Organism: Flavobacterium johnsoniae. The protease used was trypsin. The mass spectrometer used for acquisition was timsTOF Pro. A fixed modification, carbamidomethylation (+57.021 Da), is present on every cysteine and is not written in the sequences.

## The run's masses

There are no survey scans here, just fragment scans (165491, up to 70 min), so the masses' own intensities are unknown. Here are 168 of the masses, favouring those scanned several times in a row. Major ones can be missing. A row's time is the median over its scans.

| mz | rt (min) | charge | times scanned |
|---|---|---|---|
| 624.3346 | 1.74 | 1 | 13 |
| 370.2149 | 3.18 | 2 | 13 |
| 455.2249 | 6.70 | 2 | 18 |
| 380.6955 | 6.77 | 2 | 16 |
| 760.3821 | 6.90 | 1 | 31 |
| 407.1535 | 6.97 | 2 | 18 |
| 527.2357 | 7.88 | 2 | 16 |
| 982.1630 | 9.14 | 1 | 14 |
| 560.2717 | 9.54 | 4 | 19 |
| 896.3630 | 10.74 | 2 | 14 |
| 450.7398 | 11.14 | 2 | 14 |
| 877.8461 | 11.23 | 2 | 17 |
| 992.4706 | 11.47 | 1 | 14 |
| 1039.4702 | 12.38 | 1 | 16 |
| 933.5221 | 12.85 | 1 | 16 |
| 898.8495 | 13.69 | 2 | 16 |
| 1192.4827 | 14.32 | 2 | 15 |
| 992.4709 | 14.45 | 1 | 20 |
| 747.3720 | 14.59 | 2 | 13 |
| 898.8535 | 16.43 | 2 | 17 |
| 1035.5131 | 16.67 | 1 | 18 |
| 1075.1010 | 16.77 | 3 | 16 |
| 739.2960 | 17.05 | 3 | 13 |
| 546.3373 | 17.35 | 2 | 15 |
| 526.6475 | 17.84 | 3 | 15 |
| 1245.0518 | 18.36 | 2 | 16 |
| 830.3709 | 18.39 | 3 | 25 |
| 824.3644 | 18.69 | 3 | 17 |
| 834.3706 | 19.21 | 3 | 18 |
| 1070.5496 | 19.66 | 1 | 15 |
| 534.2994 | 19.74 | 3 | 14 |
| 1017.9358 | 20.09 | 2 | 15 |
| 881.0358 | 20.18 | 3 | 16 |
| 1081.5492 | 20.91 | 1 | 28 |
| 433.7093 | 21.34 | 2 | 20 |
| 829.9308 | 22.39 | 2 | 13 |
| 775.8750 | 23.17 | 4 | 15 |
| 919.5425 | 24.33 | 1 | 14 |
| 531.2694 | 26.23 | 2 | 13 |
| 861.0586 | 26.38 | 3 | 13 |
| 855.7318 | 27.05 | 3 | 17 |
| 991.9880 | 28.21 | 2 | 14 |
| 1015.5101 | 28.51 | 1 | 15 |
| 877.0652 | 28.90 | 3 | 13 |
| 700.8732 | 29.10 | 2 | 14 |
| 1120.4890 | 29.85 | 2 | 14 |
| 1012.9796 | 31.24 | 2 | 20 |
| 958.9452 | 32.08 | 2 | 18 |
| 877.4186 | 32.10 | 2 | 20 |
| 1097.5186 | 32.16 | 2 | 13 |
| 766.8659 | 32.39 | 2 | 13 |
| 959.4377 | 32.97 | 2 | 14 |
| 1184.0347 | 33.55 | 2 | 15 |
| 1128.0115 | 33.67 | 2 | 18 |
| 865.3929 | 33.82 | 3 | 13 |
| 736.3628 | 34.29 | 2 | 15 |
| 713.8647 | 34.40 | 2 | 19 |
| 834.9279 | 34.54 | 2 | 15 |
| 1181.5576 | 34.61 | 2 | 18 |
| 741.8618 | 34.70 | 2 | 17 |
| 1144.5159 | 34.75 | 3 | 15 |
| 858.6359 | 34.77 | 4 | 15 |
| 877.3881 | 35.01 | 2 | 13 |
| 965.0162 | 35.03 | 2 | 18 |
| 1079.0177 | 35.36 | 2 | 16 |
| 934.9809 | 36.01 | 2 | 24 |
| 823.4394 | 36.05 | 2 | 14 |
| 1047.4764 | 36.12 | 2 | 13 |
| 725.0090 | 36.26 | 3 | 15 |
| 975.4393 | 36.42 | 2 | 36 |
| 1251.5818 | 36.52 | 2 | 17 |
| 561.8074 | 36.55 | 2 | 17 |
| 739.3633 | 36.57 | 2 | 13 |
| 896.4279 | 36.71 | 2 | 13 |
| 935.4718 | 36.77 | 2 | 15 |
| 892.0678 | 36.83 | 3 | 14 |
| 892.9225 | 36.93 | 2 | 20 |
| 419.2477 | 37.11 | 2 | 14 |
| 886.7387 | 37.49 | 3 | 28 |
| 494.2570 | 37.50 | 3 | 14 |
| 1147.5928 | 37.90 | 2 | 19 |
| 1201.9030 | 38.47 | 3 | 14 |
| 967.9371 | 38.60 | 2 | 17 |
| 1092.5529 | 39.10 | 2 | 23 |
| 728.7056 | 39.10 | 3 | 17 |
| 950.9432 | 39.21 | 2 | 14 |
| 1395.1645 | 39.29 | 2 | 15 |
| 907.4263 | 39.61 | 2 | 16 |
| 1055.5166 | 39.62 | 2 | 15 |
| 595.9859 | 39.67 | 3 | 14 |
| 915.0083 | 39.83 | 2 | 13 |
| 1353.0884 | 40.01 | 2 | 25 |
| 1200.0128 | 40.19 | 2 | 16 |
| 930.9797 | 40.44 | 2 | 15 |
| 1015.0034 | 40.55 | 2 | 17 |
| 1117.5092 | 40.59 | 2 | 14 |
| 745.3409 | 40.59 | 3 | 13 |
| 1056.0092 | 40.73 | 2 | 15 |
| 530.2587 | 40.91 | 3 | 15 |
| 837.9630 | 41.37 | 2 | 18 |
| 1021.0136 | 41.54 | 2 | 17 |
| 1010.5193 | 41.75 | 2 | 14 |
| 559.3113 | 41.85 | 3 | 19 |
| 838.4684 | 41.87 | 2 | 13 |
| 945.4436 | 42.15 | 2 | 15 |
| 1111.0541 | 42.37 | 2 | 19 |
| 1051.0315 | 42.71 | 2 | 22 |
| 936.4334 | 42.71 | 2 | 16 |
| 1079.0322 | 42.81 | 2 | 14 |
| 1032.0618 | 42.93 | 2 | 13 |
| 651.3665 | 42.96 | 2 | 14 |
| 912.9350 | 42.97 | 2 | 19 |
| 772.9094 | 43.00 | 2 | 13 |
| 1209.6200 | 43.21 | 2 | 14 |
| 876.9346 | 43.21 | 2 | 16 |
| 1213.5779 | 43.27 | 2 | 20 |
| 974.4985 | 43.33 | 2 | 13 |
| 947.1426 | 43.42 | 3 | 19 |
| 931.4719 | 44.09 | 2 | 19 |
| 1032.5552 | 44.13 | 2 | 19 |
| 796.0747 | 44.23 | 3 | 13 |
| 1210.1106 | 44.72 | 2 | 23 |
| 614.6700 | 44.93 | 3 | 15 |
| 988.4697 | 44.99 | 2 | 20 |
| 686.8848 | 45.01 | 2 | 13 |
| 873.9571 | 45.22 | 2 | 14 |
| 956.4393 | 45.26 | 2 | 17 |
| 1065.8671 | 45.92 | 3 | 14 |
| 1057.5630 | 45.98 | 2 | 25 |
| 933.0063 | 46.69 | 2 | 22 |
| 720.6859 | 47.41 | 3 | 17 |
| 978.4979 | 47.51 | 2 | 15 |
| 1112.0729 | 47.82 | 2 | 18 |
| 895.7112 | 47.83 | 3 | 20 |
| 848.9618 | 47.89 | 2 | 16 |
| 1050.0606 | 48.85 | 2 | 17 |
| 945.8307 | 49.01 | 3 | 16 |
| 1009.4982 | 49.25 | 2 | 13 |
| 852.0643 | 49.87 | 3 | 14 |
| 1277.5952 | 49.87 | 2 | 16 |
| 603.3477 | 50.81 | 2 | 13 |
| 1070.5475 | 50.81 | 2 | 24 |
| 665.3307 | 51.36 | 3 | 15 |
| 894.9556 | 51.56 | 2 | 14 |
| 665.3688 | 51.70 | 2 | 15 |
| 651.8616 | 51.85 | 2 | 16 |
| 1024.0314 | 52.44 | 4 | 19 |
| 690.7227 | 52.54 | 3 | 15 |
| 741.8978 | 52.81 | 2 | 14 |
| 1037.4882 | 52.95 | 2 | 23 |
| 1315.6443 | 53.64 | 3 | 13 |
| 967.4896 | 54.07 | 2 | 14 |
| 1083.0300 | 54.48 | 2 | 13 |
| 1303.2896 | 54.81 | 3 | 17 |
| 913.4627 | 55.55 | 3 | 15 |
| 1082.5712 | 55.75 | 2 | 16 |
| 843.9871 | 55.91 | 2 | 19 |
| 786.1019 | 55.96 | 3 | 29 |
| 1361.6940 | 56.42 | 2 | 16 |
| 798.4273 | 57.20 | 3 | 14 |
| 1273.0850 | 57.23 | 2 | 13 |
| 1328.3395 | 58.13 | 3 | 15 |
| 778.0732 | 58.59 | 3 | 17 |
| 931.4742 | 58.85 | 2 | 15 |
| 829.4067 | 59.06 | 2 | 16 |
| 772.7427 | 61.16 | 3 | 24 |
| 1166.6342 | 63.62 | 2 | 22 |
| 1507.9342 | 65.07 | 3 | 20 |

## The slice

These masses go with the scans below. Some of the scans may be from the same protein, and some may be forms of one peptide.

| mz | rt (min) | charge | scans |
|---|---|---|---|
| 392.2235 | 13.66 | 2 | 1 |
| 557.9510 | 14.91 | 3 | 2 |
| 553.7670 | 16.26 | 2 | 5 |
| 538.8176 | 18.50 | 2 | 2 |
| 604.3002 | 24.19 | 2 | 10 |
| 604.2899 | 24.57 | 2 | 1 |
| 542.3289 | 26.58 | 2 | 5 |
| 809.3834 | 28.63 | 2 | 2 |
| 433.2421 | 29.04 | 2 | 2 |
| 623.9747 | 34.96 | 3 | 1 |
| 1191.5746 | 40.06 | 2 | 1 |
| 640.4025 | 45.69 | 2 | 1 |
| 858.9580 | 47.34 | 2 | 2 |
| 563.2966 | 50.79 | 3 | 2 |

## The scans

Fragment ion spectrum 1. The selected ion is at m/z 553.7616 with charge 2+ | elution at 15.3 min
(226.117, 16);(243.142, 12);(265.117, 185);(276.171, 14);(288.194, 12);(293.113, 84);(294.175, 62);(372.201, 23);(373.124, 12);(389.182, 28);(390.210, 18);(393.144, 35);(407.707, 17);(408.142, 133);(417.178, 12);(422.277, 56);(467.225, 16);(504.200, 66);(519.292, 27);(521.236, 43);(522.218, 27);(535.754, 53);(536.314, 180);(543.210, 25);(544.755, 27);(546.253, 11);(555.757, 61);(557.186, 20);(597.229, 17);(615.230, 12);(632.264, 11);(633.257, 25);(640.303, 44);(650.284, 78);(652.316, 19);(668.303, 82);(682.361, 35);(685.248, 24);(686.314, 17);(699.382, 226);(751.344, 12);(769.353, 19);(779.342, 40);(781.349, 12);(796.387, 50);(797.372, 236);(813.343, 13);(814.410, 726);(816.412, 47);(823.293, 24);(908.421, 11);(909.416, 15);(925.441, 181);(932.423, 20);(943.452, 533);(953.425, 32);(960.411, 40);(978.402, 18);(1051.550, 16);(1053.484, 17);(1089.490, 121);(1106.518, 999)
Identified fragments: {"422.277": "y3", "536.314": "y4", "699.382": "y5", "814.410": "y6", "407.707": "y6^2+", "943.452": "y7", "293.113": "b2", "408.142": "b3", "685.248": "b5", "813.343": "b6", "960.411": "b7", "276.171": "y2-H2O", "519.292": "y4-NH3", "682.361": "y5-NH3", "925.441": "y7-H2O", "265.117": "a2", "544.755": "parent-H2O^2+", "1106.518": "parent", "393.144": "internal-DYN", "521.236": "internal-DYNK"}
Interpretation: YEDYNKFK - very strong
Source protein: Outer membrane protein beta-barrel domain-containing protein (SAMN05444388_102608, A0A1M6WKS6)

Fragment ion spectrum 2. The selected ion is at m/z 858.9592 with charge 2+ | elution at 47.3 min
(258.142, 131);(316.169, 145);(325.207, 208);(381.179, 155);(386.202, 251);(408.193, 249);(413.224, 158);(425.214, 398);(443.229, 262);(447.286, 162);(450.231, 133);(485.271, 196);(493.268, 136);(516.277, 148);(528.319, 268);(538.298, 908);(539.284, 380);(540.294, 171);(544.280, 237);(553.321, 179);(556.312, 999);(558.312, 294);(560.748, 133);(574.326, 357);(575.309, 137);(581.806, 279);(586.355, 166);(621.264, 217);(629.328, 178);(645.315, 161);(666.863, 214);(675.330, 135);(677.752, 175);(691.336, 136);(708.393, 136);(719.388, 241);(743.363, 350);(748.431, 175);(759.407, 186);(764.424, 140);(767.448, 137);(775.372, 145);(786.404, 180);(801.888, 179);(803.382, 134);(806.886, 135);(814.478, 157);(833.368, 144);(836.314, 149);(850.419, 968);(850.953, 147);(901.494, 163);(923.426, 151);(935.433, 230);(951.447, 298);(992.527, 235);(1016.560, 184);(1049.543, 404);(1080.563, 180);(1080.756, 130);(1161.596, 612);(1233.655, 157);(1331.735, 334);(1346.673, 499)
Identified fragments: {"850.419": "y7", "951.447": "y8", "1161.596": "y10", "1346.673": "y12", "258.142": "b3", "485.271": "b5", "556.312": "b6", "538.298": "b6-H2O", "539.284": "b6-NH3", "748.431": "b8-H2O", "386.202": "internal-SINA"}
Interpretation: GISINAPLTPDFAICK - strong
Source protein: Carbamoyltransferase (Fjoh_3910, A5FCZ2)

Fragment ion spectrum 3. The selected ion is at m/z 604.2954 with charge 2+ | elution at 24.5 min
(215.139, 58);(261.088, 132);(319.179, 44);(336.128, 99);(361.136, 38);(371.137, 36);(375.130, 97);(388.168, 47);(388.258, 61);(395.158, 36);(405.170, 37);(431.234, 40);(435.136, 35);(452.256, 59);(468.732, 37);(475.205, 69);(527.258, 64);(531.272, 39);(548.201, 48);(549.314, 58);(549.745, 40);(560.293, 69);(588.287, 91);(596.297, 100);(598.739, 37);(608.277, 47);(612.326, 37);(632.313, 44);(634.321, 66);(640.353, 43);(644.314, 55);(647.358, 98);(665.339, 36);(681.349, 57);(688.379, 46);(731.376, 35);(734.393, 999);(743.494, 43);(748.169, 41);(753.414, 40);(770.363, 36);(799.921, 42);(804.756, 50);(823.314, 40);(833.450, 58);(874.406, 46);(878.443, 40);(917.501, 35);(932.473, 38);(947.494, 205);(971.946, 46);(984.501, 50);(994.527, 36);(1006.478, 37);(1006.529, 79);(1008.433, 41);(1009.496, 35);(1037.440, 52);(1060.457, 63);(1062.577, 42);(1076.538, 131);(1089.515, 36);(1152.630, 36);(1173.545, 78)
Identified fragments: {"388.258": "y3", "647.358": "y5", "734.393": "y6", "833.450": "y7", "947.494": "y8", "1076.538": "y9", "261.088": "b2", "375.130": "b3"}
Interpretation: MENVSCVQIK - very strong
Source protein: 6-phosphogluconolactonase (Fjoh_4700, A5FAR3)

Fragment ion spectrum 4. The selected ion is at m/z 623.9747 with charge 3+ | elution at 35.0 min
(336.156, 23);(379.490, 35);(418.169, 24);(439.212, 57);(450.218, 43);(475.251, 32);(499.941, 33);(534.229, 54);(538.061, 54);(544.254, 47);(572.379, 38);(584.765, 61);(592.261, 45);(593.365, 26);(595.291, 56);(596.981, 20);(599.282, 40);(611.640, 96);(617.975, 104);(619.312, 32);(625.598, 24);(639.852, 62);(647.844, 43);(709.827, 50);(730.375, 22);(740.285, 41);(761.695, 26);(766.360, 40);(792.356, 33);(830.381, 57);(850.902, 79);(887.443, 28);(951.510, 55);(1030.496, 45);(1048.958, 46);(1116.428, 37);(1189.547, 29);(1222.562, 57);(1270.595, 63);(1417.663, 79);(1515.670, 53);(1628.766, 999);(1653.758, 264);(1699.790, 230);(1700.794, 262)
Identified fragments: {"450.218": "y4", "1189.547": "y10", "595.291": "y10^2+", "1417.663": "y12", "766.360": "y13^2+", "1628.766": "y14", "1699.790": "y15", "617.975": "parent-H2O^3+", "1700.794": "y15 isotope"}
Interpretation: GLAPNIDNFHLNNTSDK - strong
Source protein: Carbamoyltransferase (Fjoh_3910, A5FCZ2)

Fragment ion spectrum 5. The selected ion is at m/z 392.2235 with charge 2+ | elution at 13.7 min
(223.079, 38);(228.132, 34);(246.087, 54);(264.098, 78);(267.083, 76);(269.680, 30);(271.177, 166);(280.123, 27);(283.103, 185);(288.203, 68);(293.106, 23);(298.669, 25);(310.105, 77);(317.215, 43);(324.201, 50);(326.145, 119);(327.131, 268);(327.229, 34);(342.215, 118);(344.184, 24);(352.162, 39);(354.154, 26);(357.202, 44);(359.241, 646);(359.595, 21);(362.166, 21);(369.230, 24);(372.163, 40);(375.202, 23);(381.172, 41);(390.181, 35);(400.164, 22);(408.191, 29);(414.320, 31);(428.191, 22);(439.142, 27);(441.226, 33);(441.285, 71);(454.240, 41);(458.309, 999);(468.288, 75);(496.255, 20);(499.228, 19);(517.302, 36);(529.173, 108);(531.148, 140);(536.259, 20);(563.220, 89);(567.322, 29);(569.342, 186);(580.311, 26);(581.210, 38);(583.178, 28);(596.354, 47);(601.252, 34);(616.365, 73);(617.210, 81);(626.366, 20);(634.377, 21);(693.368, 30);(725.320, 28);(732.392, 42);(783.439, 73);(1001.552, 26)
Identified fragments: {"288.203": "y2", "359.241": "y3", "458.309": "y4", "326.145": "b3", "496.255": "b5", "271.177": "y2-NH3", "342.215": "y3-NH3", "441.285": "y4-NH3", "569.342": "y5-NH3", "408.191": "b4-NH3"}
Interpretation: T[-18.0106]NQVALR - moderate
Source protein: Outer membrane protein beta-barrel domain-containing protein (SAMN05444388_102608, A0A1M6WKS6), if the peptide is right

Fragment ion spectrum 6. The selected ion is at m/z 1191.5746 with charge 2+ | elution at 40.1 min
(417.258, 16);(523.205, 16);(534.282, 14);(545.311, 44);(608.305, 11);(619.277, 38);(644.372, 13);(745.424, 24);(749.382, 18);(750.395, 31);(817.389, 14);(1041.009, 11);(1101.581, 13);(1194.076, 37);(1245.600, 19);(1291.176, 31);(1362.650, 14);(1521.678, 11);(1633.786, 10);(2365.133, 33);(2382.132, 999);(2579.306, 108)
Identified fragments: {"545.311": "y4", "644.372": "y5", "745.424": "y6", "1101.581": "y9", "1245.600": "y11", "1633.786": "y14", "817.389": "y14^2+", "523.205": "b5", "749.382": "b7", "619.277": "b6-NH3", "2382.132": "parent"}
Interpretation: NTSGYLLLCDGSNNQTVQELR - strong
Source protein: Carbamoyltransferase (Fjoh_3910, A5FCZ2)

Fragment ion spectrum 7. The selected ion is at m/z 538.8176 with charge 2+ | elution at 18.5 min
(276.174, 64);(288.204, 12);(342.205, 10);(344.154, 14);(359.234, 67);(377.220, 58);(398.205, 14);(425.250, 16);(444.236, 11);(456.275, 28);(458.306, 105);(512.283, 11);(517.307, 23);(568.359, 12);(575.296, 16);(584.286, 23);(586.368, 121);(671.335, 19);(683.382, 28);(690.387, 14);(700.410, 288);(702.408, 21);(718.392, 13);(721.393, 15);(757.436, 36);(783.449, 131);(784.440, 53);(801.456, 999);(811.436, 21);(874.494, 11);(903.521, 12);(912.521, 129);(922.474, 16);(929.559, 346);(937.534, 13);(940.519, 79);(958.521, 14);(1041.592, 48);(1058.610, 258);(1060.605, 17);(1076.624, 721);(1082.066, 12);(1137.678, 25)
Identified fragments: {"288.204": "y2", "359.234": "y3", "458.306": "y4", "586.368": "y5", "700.410": "y6", "801.456": "y7", "929.559": "y8", "276.174": "b2", "377.220": "b3", "718.392": "b6", "683.382": "y6-NH3", "783.449": "y7-H2O", "784.440": "y7-NH3", "912.521": "y8-NH3", "456.275": "y8-H2O^2+", "1076.624": "parent"}
Interpretation: FKTNQVALR - very strong
Source protein: Outer membrane protein beta-barrel domain-containing protein (SAMN05444388_102608, A0A1M6WKS6)

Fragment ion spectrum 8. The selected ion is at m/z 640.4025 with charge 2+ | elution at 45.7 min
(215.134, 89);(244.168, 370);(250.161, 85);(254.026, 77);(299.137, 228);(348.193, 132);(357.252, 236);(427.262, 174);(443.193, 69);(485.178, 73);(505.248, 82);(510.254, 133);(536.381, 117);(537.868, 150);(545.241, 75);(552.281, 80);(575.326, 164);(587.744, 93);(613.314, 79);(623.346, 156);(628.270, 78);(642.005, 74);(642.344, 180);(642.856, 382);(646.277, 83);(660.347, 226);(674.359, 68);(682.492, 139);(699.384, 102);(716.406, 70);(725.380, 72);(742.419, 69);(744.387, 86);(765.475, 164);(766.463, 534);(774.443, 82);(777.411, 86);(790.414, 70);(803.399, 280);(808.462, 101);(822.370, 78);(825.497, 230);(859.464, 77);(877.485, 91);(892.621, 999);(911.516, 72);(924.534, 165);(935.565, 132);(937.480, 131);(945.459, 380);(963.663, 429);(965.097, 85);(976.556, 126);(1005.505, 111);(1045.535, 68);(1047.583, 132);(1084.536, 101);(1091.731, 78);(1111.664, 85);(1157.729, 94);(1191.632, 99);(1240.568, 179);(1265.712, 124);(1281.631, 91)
Identified fragments: {"357.252": "y3", "682.492": "y6", "892.621": "y8", "963.663": "y9", "1091.731": "y10", "299.137": "b3-H2O", "536.381": "internal-PIVIL"}
Interpretation: STQAPIVILPIK - strong
Source protein: Carbamoyltransferase (Fjoh_3910, A5FCZ2)

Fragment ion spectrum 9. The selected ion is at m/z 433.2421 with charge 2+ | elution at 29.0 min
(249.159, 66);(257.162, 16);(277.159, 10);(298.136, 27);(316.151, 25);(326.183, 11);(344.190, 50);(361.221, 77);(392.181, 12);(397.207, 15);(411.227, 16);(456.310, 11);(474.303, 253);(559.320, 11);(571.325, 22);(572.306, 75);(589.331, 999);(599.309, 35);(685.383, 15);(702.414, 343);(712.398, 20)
Identified fragments: {"361.221": "y3", "474.303": "y4", "589.331": "y5", "702.414": "y6", "392.181": "b3", "257.162": "y2-NH3", "344.190": "y3-NH3", "571.325": "y5-H2O", "572.306": "y5-NH3", "685.383": "y6-NH3", "249.159": "a2", "316.151": "internal-DIS"}
Interpretation: YIDISVR - very strong
Source protein: Outer membrane protein beta-barrel domain-containing protein (SAMN05444388_102608, A0A1M6WKS6)

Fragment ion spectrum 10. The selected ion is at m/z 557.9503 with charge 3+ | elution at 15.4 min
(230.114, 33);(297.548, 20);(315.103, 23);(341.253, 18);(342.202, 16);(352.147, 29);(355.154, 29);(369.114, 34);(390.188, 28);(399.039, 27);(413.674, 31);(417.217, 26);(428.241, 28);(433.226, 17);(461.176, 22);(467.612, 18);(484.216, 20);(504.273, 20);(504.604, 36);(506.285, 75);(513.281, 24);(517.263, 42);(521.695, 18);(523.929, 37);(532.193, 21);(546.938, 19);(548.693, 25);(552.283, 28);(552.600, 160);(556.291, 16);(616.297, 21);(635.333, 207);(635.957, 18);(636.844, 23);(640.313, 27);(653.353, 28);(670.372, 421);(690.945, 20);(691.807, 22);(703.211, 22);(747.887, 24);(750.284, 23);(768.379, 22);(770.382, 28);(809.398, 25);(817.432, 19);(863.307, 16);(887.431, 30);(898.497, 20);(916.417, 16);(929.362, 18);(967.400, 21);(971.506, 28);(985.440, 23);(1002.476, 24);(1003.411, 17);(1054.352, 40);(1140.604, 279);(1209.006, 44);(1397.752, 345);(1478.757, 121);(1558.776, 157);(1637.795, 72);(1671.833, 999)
Identified fragments: {"670.372": "y5", "898.497": "y7", "506.285": "y8^2+", "1140.604": "y9", "635.333": "y10^2+", "1397.752": "y11", "887.431": "b7", "1002.476": "b8", "428.241": "y3-NH3", "556.291": "y4-NH3", "653.353": "y5-NH3", "768.379": "y6-NH3", "770.382": "y12-H2O^2+", "985.440": "b8-NH3", "1671.833": "parent", "342.202": "internal-ILD"}
Interpretation: NCKEEILDPQNRR - very strong
Source protein: Carbamoyltransferase (Fjoh_3910, A5FCZ2)

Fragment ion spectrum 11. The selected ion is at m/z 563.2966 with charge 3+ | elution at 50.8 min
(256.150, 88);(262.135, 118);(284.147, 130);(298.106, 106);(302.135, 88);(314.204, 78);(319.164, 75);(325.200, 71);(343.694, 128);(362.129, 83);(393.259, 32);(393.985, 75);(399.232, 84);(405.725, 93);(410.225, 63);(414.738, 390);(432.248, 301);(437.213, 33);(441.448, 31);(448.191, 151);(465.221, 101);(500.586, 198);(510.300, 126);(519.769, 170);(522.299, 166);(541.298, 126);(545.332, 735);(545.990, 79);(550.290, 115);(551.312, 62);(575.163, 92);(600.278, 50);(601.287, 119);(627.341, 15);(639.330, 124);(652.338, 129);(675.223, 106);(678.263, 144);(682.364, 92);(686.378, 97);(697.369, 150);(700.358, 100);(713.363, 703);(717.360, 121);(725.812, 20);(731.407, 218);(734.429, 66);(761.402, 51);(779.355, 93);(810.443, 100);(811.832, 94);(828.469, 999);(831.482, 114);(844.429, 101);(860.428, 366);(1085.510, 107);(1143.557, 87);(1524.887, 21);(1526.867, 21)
Identified fragments: {"262.135": "y2", "319.164": "y3", "432.248": "y4", "545.332": "y5", "731.407": "y6", "828.469": "y7", "414.738": "y7^2+", "550.290": "b5", "713.363": "b6", "860.428": "b7", "1143.557": "b9", "302.135": "y3-NH3", "810.443": "y7-H2O", "405.725": "y7-H2O^2+", "437.213": "internal-GHLE"}
Interpretation: IGHLEYFPWILGDK - very strong
Source protein: Carbamoyltransferase (Fjoh_3910, A5FCZ2)

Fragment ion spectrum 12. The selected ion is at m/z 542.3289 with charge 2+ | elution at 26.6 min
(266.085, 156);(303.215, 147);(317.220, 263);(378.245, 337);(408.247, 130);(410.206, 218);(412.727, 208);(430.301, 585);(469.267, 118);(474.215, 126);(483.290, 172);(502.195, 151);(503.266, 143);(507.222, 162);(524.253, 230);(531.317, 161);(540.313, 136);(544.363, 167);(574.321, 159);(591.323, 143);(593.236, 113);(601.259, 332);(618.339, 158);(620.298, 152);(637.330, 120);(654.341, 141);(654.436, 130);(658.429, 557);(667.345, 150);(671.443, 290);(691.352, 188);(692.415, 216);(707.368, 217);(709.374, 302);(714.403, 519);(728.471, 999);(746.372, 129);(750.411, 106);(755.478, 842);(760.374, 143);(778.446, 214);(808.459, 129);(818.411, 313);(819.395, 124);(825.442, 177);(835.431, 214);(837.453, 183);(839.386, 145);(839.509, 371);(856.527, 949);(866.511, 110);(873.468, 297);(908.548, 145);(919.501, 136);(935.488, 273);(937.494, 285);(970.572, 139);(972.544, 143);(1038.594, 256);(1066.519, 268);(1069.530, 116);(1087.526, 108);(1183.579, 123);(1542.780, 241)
Identified fragments: {"317.220": "y3", "430.301": "y4", "671.443": "y6", "728.471": "y7", "856.527": "y8", "970.572": "y9", "839.509": "y8-NH3", "524.253": "b5-NH3", "637.330": "b6-NH3", "750.411": "b7-NH3"}
Interpretation: LNQGQIIAVK - very strong
Source protein: Carbamoyltransferase (Fjoh_3910, A5FCZ2)

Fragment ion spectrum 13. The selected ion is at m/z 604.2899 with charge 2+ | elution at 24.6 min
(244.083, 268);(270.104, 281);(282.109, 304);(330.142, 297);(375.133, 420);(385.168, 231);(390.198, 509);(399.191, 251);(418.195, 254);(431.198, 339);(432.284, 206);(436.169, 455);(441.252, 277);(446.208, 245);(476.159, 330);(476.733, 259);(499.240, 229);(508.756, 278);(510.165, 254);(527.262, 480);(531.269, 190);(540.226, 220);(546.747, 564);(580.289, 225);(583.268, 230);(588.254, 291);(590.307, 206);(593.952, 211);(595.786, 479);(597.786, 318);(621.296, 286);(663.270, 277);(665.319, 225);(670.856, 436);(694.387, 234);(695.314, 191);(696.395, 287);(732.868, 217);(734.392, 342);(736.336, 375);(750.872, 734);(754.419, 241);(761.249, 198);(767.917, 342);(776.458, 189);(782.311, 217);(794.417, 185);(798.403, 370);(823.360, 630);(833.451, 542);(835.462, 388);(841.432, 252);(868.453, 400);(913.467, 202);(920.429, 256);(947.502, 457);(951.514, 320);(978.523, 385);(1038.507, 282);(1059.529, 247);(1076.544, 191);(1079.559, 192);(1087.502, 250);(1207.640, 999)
The same precursor as scan 3 and at about the same time. Recurring here: scan 3's b3, y6, y7, y8 and y9.
Identified fragments: {"734.392": "y6", "833.451": "y7", "947.502": "y8", "1076.544": "y9", "375.133": "b3", "1059.529": "y9-NH3", "595.786": "parent-NH3^2+"}
Interpretation: MENVSCVQIK - strong
Source protein: 6-phosphogluconolactonase (Fjoh_4700, A5FAR3)

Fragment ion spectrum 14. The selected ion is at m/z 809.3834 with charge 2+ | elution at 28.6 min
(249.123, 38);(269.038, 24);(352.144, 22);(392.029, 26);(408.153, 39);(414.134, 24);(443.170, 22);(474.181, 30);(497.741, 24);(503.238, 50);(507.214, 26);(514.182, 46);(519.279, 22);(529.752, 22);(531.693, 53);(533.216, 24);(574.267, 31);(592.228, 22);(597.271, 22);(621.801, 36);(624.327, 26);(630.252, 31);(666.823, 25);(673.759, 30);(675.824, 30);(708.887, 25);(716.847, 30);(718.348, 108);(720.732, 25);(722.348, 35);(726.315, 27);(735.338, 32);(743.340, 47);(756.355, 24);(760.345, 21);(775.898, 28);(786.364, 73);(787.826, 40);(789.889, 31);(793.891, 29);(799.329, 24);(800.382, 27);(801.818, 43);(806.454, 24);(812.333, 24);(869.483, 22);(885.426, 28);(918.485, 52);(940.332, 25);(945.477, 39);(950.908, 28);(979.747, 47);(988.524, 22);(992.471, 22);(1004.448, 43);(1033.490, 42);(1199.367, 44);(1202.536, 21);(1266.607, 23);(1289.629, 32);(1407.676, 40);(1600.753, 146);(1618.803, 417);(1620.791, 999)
Identified fragments: {"503.238": "y5", "1202.536": "b11", "1266.607": "y12-H2O", "800.382": "parent-H2O^2+"}
Interpretation: EGFESSDIHISPDGK - weak
Source protein: 6-phosphogluconolactonase (Fjoh_4700, A5FAR3), if the peptide is right

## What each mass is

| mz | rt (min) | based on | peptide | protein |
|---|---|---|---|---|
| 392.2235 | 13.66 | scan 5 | T[-18.0106]NQVALR (uncertain) | Outer membrane protein beta-barrel domain-containing protein (A0A1M6WKS6), if the peptide is right |
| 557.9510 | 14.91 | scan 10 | NCKEEILDPQNRR | Carbamoyltransferase (A5FCZ2) |
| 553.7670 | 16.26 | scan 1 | YEDYNKFK | Outer membrane protein beta-barrel domain-containing protein (A0A1M6WKS6) |
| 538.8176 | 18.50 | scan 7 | FKTNQVALR | Outer membrane protein beta-barrel domain-containing protein (A0A1M6WKS6) |
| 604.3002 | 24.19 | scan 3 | MENVSCVQIK | 6-phosphogluconolactonase (A5FAR3) |
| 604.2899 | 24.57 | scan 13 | MENVSCVQIK | 6-phosphogluconolactonase (A5FAR3) |
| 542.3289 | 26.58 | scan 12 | LNQGQIIAVK | Carbamoyltransferase (A5FCZ2) |
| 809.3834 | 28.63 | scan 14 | EGFESSDIHISPDGK (uncertain) | 6-phosphogluconolactonase (A5FAR3), if the peptide is right |
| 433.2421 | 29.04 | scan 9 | YIDISVR | Outer membrane protein beta-barrel domain-containing protein (A0A1M6WKS6) |
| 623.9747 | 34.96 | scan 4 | GLAPNIDNFHLNNTSDK | Carbamoyltransferase (A5FCZ2) |
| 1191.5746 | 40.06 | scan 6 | NTSGYLLLCDGSNNQTVQELR | Carbamoyltransferase (A5FCZ2) |
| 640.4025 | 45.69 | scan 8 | STQAPIVILPIK | Carbamoyltransferase (A5FCZ2) |
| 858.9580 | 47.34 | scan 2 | GISINAPLTPDFAICK | Carbamoyltransferase (A5FCZ2) |
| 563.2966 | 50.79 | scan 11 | IGHLEYFPWILGDK | Carbamoyltransferase (A5FCZ2) |

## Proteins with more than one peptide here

- Scans 1, 7 and 9: 3 peptides of Outer membrane protein beta-barrel domain-containing protein (SAMN05444388_102608, A0A1M6WKS6). These scans cover residues 143-164 of its 171 residues. Scan 5 may belong here too.
- Scans 2, 4, 6, 8, 10, 11 and 12: 7 peptides of Carbamoyltransferase (Fjoh_3910, A5FCZ2). These scans cover residues 95-123, 213-243, 279-290, 391-407 and 545-558 of its 756 residues.